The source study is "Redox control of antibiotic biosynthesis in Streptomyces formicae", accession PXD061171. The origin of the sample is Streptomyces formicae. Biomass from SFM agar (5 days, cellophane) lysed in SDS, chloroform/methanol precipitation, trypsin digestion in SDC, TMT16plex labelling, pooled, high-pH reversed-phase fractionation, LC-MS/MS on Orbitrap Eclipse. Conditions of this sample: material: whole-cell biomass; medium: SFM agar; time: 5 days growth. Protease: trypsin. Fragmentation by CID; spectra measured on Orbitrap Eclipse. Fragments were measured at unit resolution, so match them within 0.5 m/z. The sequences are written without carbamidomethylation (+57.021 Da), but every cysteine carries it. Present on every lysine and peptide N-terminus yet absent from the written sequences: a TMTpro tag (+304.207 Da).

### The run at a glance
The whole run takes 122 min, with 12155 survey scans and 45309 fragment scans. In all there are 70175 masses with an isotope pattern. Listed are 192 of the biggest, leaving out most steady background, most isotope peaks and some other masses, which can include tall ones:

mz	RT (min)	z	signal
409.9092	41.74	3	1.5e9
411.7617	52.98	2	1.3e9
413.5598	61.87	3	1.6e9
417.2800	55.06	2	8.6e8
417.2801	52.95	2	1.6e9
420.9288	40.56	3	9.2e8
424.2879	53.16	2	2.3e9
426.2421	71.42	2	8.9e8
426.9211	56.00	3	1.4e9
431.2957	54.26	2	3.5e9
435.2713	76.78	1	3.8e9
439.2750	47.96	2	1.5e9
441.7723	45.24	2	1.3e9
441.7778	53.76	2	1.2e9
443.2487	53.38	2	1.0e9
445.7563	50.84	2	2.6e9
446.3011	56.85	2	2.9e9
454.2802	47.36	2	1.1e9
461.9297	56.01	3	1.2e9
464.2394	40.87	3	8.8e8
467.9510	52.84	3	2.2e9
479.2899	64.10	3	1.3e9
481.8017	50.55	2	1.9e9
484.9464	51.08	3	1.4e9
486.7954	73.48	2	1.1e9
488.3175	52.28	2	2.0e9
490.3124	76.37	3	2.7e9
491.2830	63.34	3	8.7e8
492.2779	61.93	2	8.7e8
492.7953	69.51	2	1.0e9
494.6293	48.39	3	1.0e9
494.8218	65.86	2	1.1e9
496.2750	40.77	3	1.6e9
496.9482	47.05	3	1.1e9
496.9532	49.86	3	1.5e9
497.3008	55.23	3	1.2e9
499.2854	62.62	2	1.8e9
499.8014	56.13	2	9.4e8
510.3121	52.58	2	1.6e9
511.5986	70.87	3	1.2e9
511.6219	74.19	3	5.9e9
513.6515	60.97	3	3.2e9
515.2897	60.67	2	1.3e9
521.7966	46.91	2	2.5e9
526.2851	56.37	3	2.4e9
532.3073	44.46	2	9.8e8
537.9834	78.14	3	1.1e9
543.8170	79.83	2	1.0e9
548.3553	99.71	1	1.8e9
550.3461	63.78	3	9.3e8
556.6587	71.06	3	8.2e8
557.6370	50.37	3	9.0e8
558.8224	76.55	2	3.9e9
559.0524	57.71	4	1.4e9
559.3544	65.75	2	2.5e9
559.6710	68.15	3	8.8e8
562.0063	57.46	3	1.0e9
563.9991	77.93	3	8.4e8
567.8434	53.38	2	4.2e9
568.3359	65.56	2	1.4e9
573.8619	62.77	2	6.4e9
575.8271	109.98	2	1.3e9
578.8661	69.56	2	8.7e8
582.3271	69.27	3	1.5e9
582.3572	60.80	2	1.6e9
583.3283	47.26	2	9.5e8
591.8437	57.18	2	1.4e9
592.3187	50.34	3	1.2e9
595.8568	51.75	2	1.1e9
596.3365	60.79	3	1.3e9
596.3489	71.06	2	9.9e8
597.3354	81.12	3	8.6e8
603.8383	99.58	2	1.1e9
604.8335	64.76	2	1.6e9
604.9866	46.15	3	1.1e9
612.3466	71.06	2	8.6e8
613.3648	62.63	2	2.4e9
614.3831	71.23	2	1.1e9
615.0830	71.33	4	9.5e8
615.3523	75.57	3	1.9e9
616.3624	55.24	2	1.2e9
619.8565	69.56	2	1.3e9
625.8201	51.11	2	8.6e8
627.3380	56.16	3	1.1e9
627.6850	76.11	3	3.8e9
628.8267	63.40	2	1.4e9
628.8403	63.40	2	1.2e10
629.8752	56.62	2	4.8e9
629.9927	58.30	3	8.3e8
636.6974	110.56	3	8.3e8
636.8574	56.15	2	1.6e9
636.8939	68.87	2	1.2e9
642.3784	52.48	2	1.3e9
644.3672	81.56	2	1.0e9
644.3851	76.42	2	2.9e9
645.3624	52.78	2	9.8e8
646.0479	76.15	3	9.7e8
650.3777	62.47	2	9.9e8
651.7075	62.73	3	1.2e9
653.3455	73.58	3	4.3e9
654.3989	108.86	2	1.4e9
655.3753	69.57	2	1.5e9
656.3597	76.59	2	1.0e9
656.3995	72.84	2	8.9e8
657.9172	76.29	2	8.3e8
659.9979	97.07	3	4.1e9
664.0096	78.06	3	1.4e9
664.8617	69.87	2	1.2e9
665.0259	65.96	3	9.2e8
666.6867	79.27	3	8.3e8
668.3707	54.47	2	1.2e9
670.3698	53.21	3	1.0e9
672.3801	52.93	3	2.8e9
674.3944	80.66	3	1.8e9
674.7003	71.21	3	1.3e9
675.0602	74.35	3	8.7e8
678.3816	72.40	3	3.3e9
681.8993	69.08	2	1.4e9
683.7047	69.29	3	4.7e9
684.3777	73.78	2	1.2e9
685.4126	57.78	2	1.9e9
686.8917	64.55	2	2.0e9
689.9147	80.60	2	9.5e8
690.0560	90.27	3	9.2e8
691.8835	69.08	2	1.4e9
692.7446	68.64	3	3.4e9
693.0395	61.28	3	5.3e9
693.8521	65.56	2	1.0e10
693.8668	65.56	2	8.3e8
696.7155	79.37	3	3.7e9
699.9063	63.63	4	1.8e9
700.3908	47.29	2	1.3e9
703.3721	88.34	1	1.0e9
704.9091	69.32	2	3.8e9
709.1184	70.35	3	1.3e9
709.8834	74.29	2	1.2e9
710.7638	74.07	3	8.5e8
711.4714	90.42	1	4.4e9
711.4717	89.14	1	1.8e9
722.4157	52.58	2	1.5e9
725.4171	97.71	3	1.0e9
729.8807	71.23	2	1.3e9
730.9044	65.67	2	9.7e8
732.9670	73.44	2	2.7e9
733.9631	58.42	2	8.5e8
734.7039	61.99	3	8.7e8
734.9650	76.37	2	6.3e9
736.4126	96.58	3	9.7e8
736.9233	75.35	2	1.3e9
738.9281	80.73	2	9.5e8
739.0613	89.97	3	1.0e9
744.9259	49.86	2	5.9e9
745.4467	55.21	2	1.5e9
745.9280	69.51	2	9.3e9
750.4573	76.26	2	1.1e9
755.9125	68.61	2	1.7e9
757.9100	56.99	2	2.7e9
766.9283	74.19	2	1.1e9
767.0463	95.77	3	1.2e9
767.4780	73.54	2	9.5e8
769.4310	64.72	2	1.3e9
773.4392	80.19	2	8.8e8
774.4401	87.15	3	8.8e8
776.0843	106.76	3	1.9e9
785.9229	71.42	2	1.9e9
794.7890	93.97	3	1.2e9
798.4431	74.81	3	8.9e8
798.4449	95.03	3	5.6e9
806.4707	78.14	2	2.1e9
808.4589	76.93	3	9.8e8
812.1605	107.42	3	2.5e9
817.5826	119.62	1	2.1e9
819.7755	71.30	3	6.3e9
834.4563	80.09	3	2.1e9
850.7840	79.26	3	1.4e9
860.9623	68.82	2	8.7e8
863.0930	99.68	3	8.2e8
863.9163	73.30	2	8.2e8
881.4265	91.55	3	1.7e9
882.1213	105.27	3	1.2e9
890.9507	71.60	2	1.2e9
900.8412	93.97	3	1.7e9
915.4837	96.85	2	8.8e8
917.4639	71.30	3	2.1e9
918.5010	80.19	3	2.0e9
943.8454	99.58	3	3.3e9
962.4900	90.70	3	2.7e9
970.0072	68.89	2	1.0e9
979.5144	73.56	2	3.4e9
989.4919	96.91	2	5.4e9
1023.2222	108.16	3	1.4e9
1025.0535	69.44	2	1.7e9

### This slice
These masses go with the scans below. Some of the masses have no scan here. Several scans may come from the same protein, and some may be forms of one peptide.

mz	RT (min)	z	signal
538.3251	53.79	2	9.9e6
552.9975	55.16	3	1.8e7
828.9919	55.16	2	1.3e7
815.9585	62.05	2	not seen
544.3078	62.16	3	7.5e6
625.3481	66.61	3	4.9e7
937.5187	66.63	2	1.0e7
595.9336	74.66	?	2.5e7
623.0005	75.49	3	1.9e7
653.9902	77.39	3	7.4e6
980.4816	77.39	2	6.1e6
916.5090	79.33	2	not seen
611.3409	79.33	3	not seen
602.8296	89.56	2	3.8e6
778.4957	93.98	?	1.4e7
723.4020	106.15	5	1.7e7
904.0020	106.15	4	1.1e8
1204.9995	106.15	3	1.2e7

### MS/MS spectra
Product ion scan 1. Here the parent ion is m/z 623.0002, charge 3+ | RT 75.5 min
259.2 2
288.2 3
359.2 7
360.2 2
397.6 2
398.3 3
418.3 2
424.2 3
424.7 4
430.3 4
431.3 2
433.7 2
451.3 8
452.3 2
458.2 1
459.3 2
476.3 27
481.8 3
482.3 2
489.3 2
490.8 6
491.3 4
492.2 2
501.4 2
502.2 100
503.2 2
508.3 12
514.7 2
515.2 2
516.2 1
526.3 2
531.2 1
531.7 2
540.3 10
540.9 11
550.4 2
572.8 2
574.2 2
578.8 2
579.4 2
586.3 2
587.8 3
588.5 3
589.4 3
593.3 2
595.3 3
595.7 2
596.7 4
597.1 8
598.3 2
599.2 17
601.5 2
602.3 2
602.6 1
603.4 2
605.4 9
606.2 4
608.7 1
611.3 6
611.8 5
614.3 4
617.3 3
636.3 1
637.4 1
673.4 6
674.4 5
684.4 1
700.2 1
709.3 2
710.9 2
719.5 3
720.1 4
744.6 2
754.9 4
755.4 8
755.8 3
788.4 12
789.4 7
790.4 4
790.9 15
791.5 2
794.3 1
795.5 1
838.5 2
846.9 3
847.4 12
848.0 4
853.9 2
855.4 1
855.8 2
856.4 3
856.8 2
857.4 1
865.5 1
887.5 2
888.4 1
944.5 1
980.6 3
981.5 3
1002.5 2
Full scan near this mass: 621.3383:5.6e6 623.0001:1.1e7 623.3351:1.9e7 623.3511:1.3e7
Marked peaks: -
Call: no reliable match

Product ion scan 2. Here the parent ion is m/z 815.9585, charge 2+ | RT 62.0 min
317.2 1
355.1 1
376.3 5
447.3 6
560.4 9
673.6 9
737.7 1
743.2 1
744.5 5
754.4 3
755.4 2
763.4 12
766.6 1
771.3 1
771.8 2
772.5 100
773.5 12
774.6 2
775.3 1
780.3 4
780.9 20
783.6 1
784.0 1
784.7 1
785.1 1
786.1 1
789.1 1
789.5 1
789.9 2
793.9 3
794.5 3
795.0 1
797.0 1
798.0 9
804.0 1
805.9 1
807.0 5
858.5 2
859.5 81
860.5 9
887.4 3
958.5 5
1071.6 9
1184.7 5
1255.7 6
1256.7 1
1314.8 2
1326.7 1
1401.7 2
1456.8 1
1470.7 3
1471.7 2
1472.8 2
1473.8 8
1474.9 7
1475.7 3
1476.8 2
Marked peaks: 772.5 y_8, 859.5 b_6, 773.5 y_8 M+1, 560.4 b_3, 1071.6 y_11, 860.5 b_6 M+1, 673.6 b_4, 447.3 b_2, 1255.7 y_13, 958.5 y_10, 744.5 b_5, 376.3 b_1, 1184.7 y_12, 807.0 p-H2O++, 887.4 y_9, 754.4 y_8-H2O, 1314.8 b_11, 1256.7 y_13 M+1, 317.2 y_3
Call: AAILADPGTAEAAR (99%)

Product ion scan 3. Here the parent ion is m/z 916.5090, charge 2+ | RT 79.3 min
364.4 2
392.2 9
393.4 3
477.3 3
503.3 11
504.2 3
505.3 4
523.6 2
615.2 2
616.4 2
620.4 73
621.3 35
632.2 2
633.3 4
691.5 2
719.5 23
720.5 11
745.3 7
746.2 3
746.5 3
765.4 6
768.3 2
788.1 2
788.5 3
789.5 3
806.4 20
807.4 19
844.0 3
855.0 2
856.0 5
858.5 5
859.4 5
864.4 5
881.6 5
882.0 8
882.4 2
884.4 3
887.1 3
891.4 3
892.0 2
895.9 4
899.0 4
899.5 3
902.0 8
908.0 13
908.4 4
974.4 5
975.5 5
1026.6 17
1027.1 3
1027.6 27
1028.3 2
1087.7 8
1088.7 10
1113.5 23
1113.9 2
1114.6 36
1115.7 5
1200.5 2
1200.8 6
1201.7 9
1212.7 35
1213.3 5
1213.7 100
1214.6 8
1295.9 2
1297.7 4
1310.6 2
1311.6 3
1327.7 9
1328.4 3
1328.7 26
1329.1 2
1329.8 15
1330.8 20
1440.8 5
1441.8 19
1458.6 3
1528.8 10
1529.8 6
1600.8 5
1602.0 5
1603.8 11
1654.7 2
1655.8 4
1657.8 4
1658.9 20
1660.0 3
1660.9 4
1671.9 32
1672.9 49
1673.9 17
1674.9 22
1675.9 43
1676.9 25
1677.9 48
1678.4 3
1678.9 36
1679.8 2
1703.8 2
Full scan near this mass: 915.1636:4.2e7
Marked peaks: 620.4 b_3, 621.3 b_3 M+1, 1212.7 y_11, 1113.5 y_10, 719.5 b_4, 806.4 b_5, 1026.6 y_9, 503.3 y_4, 720.5 b_4 M+1, 1528.8 b_12, 392.2 b_1, 1327.7 y_12, 1087.7 b_8, 745.3 y_6, 1200.8 b_9, 1529.8 b_12 M+1, 858.5 y_7, 505.3 b_2, 477.3 a_2, 504.2 y_4 M+1, 746.2 y_6 M+1, 788.5 b_5-H2O, 393.4 b_1 M+1, 1310.6 y_12-NH3, 615.2 y_5-NH3, 691.5 a_4, 632.2 y_5
Call: SLDVSPALLEQAER (99%)

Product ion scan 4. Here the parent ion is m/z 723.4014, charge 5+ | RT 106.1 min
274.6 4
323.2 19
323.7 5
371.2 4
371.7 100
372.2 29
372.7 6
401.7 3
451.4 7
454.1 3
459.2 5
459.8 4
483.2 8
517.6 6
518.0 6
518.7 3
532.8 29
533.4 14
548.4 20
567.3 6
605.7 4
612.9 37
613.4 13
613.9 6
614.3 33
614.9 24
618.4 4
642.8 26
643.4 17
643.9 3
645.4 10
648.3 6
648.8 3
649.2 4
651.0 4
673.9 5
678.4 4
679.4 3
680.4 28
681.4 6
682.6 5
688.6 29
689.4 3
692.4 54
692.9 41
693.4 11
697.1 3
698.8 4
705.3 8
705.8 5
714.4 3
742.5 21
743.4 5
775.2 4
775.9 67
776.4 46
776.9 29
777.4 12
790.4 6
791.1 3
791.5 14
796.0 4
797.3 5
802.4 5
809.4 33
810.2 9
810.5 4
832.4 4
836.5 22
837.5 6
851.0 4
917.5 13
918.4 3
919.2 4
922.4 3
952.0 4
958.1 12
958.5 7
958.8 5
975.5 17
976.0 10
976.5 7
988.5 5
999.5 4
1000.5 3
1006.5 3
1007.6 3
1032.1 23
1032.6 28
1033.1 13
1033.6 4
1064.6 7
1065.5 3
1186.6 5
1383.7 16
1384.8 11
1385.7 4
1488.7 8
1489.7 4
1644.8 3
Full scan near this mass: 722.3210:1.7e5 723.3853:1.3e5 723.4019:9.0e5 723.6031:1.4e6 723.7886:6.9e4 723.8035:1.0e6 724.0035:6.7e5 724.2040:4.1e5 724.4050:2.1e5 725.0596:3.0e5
Marked peaks: 371.7 y_4++, 775.9 y_14++, 692.4 b_10++, 612.9 y_10++, 614.3 b_8++, 532.8 b_7++, 642.8 b_9++, 1032.1 b_16++, 742.5 y_4, 548.4 y_2, 323.2 y_3++, 975.5 b_15++, 1383.7 b_10, 917.5 b_6, 1384.8 b_10 M+1, 645.4 y_3, 451.4 y_1, 1064.6 b_7, 743.4 y_4 M+1, 802.4 b_5, 618.4 b_3, 832.4 y_15++, 918.4 b_6 M+1, 1065.5 b_7 M+1
Call: LAELADFYGVPVQELLPGTAPGGAAEPPPK (90%)

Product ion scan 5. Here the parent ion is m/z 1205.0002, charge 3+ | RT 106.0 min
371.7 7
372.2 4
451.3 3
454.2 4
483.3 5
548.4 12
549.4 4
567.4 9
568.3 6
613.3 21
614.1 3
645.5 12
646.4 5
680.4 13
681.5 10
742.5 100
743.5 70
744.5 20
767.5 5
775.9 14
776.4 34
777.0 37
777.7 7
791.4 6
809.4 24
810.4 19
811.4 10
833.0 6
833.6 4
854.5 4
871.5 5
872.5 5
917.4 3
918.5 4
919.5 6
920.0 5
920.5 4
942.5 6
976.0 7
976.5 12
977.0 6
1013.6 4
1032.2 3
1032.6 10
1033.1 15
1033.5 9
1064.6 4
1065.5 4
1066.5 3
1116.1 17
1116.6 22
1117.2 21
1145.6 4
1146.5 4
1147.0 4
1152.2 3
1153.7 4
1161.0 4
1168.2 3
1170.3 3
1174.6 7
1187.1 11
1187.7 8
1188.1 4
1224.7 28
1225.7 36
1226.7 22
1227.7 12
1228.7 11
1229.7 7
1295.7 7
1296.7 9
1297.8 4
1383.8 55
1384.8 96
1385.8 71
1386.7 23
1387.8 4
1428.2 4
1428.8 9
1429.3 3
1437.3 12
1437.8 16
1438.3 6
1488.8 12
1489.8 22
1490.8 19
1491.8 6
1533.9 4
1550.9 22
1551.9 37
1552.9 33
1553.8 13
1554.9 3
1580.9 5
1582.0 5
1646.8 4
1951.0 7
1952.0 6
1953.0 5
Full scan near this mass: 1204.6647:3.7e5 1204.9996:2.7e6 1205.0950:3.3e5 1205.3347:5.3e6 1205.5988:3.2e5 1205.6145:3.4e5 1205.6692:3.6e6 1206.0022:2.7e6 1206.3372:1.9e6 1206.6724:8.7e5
Same neutral mass as scan 4, in a different charge state and at about the same time. Shared peaks include that scan's b_7, b_10, b_16++, y_1, y_2, y_3, y_4 and y_4++.
Marked peaks: 742.5 y_4, 1383.8 b_10, 1551.9 a_12, 776.4 y_14++, 1224.7 y_10, 1550.9 y_14, 1489.8 y_27-NH3++ or y_27-H2O++, 1116.1 y_20++, 548.4 y_2, 645.5 y_3, 1295.7 y_11, 371.7 y_4++, 942.5 y_6, 871.5 y_5, 646.4 y_3 M+1, 1064.6 b_7, 549.4 y_2 M+1, 1013.6 y_7, 1065.5 b_7 M+1, 451.3 y_1, 917.4 b_6, 1032.2 b_16++
Call: LAELADFYGVPVQELLPGTAPGGAAEPPPK (90%)

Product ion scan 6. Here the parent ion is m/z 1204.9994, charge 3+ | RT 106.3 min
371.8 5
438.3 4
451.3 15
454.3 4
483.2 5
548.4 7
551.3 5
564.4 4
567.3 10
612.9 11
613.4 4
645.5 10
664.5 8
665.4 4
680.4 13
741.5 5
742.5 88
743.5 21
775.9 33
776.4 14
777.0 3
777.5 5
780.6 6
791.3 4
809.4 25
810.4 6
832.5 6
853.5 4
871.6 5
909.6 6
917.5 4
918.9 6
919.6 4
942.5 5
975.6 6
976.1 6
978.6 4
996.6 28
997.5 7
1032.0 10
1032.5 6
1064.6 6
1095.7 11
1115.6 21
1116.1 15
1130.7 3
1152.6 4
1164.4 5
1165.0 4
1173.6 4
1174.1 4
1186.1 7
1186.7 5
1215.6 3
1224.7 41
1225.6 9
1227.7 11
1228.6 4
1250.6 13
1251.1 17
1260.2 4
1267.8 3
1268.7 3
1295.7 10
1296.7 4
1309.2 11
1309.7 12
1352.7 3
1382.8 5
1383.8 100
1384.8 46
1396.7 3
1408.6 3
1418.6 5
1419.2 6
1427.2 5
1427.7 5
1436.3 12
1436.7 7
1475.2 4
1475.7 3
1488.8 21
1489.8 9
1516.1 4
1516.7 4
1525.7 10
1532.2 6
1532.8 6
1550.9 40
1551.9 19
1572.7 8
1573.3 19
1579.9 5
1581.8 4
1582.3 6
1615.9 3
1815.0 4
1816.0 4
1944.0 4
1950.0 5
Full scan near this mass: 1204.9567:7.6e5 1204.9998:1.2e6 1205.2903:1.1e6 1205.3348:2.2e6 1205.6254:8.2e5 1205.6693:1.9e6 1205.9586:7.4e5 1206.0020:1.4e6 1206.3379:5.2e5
The same precursor as scan 5 and at about the same time. Shared peaks include that scan's y_4, y_4++, y_5, y_6, y_10, y_11, y_14 and y_14++.
Marked peaks: 1383.8 b_10, 742.5 y_4, 1384.8 b_10 M+1, 1224.7 y_10, 1550.9 y_14, 775.9 y_14++, 996.6 y_7-NH3, 1115.6 y_20++, 743.5 y_4 M+1, 1551.9 y_14 M+1, 451.3 y_1, 1436.3 b_26++, 612.9 y_10++, 1227.7 b_8, 645.5 y_3, 1032.0 b_16++, 1295.7 y_11, 1225.6 y_10 M+1, 1572.7 b_29-H2O++, 548.4 y_2, 997.5 y_7-NH3 M+1, 1064.6 b_7, 1532.8 y_14-H2O, 975.6 b_15++, 832.5 y_15++, 1427.2 b_26-H2O++, 1950.0 b_15, 1579.9 b_12, 942.5 y_6, 871.6 y_5, 371.8 y_4++, 917.5 b_6, 853.5 y_5-H2O, 1581.8 b_29++, 1228.6 b_8 M+1, 564.4 y_9++, 1296.7 y_11 M+1, 1396.7 y_12
Call: LAELADFYGVPVQELLPGTAPGGAAEPPPK (99%)

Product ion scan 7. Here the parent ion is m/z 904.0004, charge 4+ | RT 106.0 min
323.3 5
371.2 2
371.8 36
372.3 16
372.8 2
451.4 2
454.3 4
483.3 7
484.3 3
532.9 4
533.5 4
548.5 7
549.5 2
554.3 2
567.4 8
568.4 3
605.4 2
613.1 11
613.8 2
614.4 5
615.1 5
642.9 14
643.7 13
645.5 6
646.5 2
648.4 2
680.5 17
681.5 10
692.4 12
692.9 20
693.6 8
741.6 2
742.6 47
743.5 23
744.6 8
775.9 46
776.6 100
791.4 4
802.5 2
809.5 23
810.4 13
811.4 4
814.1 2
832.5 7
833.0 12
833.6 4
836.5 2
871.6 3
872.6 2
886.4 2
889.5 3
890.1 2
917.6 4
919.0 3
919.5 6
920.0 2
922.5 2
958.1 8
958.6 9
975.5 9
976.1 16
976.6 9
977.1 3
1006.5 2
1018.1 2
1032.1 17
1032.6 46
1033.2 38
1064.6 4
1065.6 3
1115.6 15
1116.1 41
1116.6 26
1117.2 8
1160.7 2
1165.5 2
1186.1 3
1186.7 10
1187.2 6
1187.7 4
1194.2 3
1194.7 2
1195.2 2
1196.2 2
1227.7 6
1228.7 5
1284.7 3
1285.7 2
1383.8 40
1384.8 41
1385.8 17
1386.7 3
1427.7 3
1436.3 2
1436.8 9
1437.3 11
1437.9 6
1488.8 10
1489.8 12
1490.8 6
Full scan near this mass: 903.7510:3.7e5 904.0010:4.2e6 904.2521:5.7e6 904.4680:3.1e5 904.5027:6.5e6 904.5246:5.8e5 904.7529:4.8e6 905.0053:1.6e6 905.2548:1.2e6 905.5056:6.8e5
Same neutral mass as scan 4, at another charge and at about the same time. The peaks in common include scan 4's y_1, y_2, y_3, y_4, y_4++, y_10++, y_14++ and y_15++.
Marked peaks: 742.6 y_4, 775.9 y_14++, 1384.8 b_10 M+1, 1383.8 b_10, 371.8 y_4++, 743.5 y_4 M+1, 1032.1 b_16++, 1115.6 y_20++, 642.9 b_9++, 1489.8 y_27-NH3++ or y_27-H2O++, 692.4 b_10++, 613.1 y_10++, 975.5 b_15++, 548.5 y_2, 832.5 y_15++, 645.5 y_3, 1227.7 b_8, 1228.7 b_8 M+1, 917.6 b_6, 1064.6 b_7, 871.6 y_5, 1284.7 b_9, 1285.7 b_9 M+1, 549.5 y_2 M+1, 872.6 y_5 M+1, 646.5 y_3 M+1, 1436.3 b_26++, 451.4 y_1, 802.5 b_5
Call: LAELADFYGVPVQELLPGTAPGGAAEPPPK (99%)

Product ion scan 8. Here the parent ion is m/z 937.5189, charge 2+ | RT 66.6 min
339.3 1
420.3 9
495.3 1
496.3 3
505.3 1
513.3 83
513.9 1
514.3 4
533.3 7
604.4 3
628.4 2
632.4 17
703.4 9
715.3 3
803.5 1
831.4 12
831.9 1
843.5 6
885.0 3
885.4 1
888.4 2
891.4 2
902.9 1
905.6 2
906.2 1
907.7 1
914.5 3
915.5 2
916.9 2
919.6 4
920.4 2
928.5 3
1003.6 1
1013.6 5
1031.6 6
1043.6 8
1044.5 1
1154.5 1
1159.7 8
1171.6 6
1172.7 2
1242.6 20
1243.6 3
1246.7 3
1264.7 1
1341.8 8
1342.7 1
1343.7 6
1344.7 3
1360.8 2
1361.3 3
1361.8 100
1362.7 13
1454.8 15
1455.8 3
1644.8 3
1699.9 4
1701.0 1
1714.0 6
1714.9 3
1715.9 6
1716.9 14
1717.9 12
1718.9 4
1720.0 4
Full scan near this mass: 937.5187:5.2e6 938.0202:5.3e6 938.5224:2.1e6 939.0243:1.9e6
Marked peaks: 1361.8 b_10, 513.3 y_4, 1242.6 y_11, 632.4 b_3, 1454.8 y_13, 1362.7 b_10 M+1, 831.4 b_5, 420.3 b_1, 703.4 b_4, 1159.7 b_8, 1341.8 y_12, 1043.6 y_9, 533.3 b_2, 1343.7 b_10-H2O, 1031.6 b_7, 1171.6 y_10, 843.5 y_7, 1013.6 b_7-H2O, 1699.9 b_13, 1243.6 y_11 M+1, 496.3 y_4-NH3, 1246.7 b_9, 928.5 p-H2O++, 715.3 y_6, 1455.8 y_13 M+1, 604.4 a_3, 914.5 b_6-H2O, 1172.7 y_10 M+1, 628.4 y_5, 1701.0 b_13 M+1, 495.3 y_4-H2O, 1342.7 y_12 M+1, 505.3 a_2, 1044.5 y_9 M+1
Call: DLVAQTVQSDPQLR (99%)

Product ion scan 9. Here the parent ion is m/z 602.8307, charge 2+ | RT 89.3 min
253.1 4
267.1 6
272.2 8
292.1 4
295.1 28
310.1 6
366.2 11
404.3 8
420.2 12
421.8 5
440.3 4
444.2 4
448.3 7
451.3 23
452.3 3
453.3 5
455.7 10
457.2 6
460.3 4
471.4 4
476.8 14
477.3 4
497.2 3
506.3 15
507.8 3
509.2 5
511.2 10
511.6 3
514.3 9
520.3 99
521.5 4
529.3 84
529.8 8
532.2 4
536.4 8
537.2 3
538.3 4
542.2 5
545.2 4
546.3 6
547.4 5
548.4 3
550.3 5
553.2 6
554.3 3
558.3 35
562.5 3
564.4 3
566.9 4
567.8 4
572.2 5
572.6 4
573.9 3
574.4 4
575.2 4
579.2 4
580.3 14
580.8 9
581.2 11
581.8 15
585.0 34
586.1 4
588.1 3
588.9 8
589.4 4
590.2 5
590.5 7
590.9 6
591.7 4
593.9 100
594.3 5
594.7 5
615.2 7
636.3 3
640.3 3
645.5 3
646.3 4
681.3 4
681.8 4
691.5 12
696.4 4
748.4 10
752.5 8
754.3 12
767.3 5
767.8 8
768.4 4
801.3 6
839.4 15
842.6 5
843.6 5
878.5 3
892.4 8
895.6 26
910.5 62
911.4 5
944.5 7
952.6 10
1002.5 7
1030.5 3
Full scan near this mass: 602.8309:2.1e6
Marked peaks: 593.9 p-H2O++, 895.6 b_6, 691.5 b_4, 748.4 b_5, 952.6 b_7, 514.3 y_5, 404.3 b_1, 590.5 b_3, 615.2 y_6, 457.2 y_4, 310.1 y_3, 696.4 y_7-H2O, 253.1 y_2, 562.5 a_3
Call: VSVTGFGSF (80%)

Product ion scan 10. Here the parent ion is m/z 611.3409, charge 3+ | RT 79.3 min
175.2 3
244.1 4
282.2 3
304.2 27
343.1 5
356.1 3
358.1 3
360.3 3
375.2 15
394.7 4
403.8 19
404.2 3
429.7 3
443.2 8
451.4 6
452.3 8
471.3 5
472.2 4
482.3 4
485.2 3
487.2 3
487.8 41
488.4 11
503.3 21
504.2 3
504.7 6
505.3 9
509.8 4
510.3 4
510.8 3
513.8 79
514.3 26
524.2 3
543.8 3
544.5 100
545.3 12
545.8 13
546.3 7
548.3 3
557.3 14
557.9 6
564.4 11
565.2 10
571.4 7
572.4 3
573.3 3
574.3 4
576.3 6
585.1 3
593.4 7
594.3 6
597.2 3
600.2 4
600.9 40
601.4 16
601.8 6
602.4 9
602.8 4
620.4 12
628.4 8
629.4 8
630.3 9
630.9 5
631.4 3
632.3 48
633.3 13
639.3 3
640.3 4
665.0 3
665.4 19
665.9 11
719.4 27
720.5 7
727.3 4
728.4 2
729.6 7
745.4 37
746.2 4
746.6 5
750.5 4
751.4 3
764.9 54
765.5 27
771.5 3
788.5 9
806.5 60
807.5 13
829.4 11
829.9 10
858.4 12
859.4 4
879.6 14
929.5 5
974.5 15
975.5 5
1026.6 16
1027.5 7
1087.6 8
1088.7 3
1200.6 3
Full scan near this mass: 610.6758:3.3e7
Same neutral mass as scan 3, in a different charge state and at about the same time. Recurring here: that scan's b_4, b_5, b_8, y_4, y_5, y_6, y_7 and y_9.
Marked peaks: 544.5 b_8++, 513.8 y_9++, 806.5 b_5, 764.9 b_12++, 632.3 y_5, 487.8 b_7++, 600.9 b_9++, 745.4 y_6, 719.4 b_4, 304.2 y_2, 503.3 y_4, 403.8 b_5++, 665.4 b_10++, 1026.6 y_9, 375.2 y_3, 974.5 b_7, 557.3 y_10++, 807.5 b_5 M+1, 633.3 y_5 M+1, 858.4 y_7, 620.4 b_3, 829.4 b_13++, 788.5 b_5-H2O, 452.3 b_6++, 1087.6 b_8, 1027.5 y_9 M+1, 929.5 y_8, 975.5 b_7 M+1, 746.2 y_6 M+1, 859.4 y_7 M+1, 1088.7 b_8 M+1, 504.2 y_4 M+1, 485.2 y_4-H2O, 175.2 y_1
Call: SLDVSPALLEQAER (99%)

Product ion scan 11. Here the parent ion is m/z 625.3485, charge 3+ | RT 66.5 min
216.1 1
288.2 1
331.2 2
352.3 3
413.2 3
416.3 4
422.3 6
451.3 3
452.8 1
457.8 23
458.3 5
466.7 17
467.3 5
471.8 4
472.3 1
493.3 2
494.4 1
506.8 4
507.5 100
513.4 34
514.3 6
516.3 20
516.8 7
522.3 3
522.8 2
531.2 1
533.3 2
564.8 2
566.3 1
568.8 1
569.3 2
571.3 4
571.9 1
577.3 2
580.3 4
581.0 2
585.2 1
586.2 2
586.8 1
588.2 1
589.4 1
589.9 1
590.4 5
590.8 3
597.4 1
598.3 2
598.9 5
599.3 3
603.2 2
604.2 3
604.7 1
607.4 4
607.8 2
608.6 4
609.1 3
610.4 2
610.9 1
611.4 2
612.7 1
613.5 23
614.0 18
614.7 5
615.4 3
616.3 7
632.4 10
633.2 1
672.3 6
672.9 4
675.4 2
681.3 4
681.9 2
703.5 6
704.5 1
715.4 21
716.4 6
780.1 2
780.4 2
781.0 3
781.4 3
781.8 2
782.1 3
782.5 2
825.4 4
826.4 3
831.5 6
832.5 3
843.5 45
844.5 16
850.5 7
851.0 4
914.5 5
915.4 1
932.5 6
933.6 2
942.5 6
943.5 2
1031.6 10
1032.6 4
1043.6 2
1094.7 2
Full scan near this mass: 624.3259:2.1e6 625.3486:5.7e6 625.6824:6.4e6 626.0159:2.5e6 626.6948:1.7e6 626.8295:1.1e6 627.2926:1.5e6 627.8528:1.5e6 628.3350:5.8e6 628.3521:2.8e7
The same neutral mass as scan 8, in a different charge state and at about the same time. The peaks in common include scan 8's b_3, b_4, b_5, b_7, y_4, y_6 and y_7.
Marked peaks: 507.5 b_7-H2O++, 843.5 y_7, 513.4 y_4, 715.4 y_6, 516.3 b_7++, 466.7 b_6++, 844.5 y_7 M+1, 632.4 b_3, 1031.6 b_7, 850.5 b_13++, 831.5 b_5, 514.3 y_4 M+1, 703.5 b_4, 942.5 y_8, 716.4 y_6 M+1, 932.5 b_6, 422.3 y_7++, 914.5 b_6-H2O, 416.3 y_3, 471.8 y_8++, 681.3 b_10++, 1032.6 b_7 M+1, 580.3 b_8++, 832.5 b_5 M+1, 522.3 y_9++, 943.5 y_8 M+1, 933.6 b_6 M+1, 704.5 b_4 M+1, 915.4 b_6-H2O M+1, 633.2 b_3 M+1
Call: DLVAQTVQSDPQLR (99%)

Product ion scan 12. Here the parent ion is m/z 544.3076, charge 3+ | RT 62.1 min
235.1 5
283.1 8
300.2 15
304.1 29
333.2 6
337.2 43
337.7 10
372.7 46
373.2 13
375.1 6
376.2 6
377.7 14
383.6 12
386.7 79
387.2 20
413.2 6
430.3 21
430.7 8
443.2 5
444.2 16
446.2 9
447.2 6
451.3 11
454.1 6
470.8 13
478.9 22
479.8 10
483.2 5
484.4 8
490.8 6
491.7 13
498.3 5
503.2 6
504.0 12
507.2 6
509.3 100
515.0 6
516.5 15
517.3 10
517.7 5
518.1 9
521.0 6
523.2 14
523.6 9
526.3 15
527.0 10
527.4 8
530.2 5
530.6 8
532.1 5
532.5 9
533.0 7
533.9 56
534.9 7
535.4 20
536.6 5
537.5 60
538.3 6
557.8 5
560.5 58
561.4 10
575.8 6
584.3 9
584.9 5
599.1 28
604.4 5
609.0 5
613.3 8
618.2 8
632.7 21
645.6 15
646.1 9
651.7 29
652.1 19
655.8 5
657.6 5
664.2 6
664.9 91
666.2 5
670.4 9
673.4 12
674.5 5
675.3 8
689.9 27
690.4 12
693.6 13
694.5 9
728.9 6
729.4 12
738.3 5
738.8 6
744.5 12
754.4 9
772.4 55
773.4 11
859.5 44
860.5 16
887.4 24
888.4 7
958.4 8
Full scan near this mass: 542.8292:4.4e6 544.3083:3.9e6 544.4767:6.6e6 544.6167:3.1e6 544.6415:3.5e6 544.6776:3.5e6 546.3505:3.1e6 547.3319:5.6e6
The same neutral mass as scan 2, in a different charge state and at about the same time. The peaks in common include scan 2's b_3, b_4, b_5, b_6, y_8, y_9 and y_10.
Marked peaks: 386.7 y_8++, 560.5 b_3, 772.4 y_8, 859.5 b_6, 887.4 y_9, 478.9 b_7++, 444.2 y_9++, 860.5 b_6 M+1, 300.2 y_3-NH3, 693.6 b_12++, 673.4 b_4, 744.5 b_5, 773.4 y_8 M+1, 561.4 b_3 M+1, 532.5 a_3, 446.2 y_4, 958.4 y_10, 618.2 y_6, 675.3 y_7, 888.4 y_9 M+1, 674.5 b_4 M+1
Call: AAILADPGTAEAAR (99%)

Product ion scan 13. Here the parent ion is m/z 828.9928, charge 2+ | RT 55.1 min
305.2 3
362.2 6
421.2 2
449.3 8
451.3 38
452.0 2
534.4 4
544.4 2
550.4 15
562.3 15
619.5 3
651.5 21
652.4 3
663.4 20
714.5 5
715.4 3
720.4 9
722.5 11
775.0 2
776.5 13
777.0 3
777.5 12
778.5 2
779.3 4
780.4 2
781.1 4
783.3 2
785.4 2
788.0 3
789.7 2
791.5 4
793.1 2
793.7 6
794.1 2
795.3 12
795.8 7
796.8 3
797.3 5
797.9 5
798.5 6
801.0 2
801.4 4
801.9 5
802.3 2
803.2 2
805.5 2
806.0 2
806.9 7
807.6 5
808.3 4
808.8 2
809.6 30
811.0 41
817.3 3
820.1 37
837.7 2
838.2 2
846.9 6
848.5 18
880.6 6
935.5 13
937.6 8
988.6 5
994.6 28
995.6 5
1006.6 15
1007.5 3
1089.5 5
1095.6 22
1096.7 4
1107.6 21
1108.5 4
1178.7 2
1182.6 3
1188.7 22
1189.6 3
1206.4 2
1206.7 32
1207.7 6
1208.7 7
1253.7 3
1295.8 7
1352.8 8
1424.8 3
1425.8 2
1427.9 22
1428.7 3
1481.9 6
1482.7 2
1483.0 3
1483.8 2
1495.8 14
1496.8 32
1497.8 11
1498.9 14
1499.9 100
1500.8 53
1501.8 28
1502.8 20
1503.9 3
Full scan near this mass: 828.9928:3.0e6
Marked peaks: 451.3 y_1, 820.1 p-H2O++, 1206.7 b_11, 809.6 y_5, 994.6 y_8, 1188.7 b_11-H2O, 1095.6 y_9, 1107.6 b_10, 651.5 y_3, 663.4 b_4, 848.5 b_7, 562.3 b_3, 1006.6 b_9, 550.4 y_2, 935.5 b_8, 777.5 b_6, 722.5 y_4, 720.4 b_5, 449.3 b_2, 937.6 y_7, 1295.8 y_11, 1208.7 y_10, 880.6 y_6, 1207.7 b_11 M+1, 362.2 b_1, 988.6 b_9-H2O, 1089.5 b_10-H2O, 995.6 y_8 M+1, 1096.7 y_9 M+1, 1108.5 b_10 M+1, 791.5 y_5-H2O, 534.4 a_3, 652.4 y_3 M+1, 1007.5 b_9 M+1, 1189.6 b_11-H2O M+1, 778.5 b_6 M+1, 1178.7 a_11, 544.4 b_3-H2O, 421.2 a_2
Call: GSLTGGASATVK (99%)

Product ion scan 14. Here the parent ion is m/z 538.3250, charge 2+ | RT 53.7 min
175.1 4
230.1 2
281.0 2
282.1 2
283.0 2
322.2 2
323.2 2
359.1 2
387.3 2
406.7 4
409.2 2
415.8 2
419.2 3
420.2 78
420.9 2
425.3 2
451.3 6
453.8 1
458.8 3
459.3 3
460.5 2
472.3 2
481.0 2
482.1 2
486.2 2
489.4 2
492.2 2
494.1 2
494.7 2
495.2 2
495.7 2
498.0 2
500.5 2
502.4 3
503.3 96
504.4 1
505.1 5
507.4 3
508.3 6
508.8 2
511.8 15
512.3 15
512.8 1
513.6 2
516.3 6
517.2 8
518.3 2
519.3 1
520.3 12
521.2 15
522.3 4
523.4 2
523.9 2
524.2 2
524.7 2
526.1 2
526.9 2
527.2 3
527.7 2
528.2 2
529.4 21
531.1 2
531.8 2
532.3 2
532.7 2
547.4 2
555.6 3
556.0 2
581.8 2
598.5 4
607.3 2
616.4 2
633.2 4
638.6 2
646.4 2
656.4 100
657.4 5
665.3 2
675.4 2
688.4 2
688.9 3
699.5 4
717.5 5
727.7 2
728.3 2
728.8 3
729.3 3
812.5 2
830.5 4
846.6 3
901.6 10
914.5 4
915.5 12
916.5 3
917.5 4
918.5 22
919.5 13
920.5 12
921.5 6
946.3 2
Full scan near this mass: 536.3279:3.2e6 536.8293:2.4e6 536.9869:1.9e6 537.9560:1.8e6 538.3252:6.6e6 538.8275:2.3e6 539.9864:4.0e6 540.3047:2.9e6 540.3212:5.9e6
Marked peaks: 656.4 y_6, 420.2 b_1, 529.4 p-H2O++, 901.6 b_6, 517.2 b_2, 657.4 y_6 M+1, 717.5 b_4, 830.5 b_5, 175.1 y_1, 518.3 b_2 M+1, 489.4 a_2
Call: DPVTLAR (90%)

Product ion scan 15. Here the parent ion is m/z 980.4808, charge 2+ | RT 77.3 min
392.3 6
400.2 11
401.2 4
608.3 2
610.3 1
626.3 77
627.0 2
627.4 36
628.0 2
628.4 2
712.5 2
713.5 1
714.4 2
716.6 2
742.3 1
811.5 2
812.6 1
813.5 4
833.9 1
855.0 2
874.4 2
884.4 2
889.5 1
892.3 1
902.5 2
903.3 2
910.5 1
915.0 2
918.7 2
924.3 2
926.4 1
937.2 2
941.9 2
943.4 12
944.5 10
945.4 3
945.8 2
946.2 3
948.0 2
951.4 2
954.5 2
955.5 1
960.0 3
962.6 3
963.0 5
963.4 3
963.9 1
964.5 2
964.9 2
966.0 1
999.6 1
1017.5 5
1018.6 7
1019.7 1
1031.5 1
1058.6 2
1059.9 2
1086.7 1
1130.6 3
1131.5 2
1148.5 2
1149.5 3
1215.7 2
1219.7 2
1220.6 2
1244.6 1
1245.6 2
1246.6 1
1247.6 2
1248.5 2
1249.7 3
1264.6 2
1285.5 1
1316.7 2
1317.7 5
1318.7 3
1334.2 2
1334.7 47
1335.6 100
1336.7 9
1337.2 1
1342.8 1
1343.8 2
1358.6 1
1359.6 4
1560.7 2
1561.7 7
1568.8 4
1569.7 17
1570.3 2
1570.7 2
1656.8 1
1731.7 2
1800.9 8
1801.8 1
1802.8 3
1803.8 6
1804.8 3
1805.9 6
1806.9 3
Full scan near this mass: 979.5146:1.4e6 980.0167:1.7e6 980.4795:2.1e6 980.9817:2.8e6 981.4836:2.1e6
Marked peaks: 626.3 y_6, 1334.7 b_9, 943.4 y_9, 400.2 y_4, 392.3 b_1, 1017.5 b_6, 1317.7 b_9-NH3, 401.2 y_4 M+1, 1568.8 y_14, 1318.7 b_9-NH3 M+1, 1130.6 b_7-H2O
Call: SPLNWDMADPEPAGR (99%)

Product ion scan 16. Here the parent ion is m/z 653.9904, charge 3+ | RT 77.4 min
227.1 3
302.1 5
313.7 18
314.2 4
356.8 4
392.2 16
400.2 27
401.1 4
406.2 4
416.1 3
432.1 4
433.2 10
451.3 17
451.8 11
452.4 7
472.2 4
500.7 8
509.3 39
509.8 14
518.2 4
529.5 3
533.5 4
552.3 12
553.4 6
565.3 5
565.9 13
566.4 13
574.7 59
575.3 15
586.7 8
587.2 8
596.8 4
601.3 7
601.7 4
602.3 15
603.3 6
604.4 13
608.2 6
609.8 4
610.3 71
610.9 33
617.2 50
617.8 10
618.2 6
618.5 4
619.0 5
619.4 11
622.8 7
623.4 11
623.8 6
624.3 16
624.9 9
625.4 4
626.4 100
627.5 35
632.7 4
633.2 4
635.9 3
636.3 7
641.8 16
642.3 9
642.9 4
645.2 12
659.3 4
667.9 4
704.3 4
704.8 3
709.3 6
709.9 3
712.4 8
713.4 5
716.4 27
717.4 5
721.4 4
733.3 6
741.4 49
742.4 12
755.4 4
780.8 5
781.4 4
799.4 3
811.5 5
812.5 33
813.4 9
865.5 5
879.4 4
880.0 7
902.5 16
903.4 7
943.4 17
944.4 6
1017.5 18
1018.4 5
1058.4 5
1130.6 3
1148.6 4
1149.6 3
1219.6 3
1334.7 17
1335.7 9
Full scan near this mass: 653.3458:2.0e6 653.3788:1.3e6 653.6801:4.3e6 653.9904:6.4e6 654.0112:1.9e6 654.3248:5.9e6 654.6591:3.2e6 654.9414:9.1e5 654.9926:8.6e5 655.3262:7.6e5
The same neutral mass as scan 15, in a different charge state and at about the same time. Recurring here: scan 15's b_1, b_6, b_9, y_4, y_6 and y_9.
Marked peaks: 626.4 y_6, 610.3 b_8++, 574.7 b_7++, 741.4 y_7, 509.3 b_6++, 627.5 y_6 M+1, 812.5 y_8, 400.2 y_4, 716.4 b_4, 1017.5 b_6, 313.7 y_6++, 943.4 y_9, 1334.7 b_9, 392.2 b_1, 902.5 b_5, 602.3 b_3, 565.9 b_7-H2O++, 742.4 y_7 M+1, 451.8 b_5++, 1335.7 b_9 M+1, 813.4 y_8 M+1, 903.4 b_5 M+1, 622.8 y_11++, 944.4 y_9 M+1, 603.3 b_3 M+1, 1058.4 y_10, 717.4 b_4 M+1, 1018.4 b_6 M+1, 1148.6 b_7, 401.1 y_4 M+1, 667.9 b_9++, 1219.6 b_8, 1130.6 b_7-H2O, 1149.6 b_7 M+1
Call: SPLNWDMADPEPAGR (99%)

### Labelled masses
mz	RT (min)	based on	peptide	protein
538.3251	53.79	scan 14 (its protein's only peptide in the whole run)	DPVTLAR	Phytoene dehydrogenase-related proteins (A0A291QK05) (rests on one peptide)
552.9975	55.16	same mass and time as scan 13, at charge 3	GSLTGGASATVK	DNA-binding protein HU 2 (A0A291QGC7)
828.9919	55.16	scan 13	GSLTGGASATVK	DNA-binding protein HU 2 (A0A291QGC7)
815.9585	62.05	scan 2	AAILADPGTAEAAR	Uncharacterized protein (A0A291QMT0)
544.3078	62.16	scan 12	AAILADPGTAEAAR	Uncharacterized protein (A0A291QMT0)
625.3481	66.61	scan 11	DLVAQTVQSDPQLR	Uncharacterized protein (A0A291QMT0)
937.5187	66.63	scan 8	DLVAQTVQSDPQLR	Uncharacterized protein (A0A291QMT0)
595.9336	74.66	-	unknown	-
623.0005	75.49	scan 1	unknown	-
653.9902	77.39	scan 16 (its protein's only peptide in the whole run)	SPLNWDMADPEPAGR	Enoyl-[acyl-carrier-protein] reductase [NADH] (A0A291Q5H1) (rests on one peptide)
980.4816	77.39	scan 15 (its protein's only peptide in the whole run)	SPLNWDMADPEPAGR	Enoyl-[acyl-carrier-protein] reductase [NADH] (A0A291Q5H1) (rests on one peptide)
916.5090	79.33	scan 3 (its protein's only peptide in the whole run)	SLDVSPALLEQAER	Uncharacterized protein (A0A291QGB0) (rests on one peptide)
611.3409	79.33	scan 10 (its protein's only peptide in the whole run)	SLDVSPALLEQAER	Uncharacterized protein (A0A291QGB0) (rests on one peptide)
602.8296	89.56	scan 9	VSVTGFGSF (uncertain)	DNA-binding protein HU 2 (A0A291QGC7), if the peptide is right
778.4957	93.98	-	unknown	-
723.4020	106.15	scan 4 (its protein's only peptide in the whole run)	LAELADFYGVPVQELLPGTAPGGAAEPPPK	Transcriptional Regulator BldD (A0A291Q3F1) (rests on one peptide)
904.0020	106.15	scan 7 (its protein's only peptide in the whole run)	LAELADFYGVPVQELLPGTAPGGAAEPPPK	Transcriptional Regulator BldD (A0A291Q3F1) (rests on one peptide)
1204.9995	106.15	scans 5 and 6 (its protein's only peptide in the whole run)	LAELADFYGVPVQELLPGTAPGGAAEPPPK	Transcriptional Regulator BldD (A0A291Q3F1) (rests on one peptide)

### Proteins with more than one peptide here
- Scans 2, 8, 11 and 12: 2 peptides of Uncharacterized protein (KY5_7844c, A0A291QMT0). These scans cover residues 171-184 and 284-297 of its 365 residues.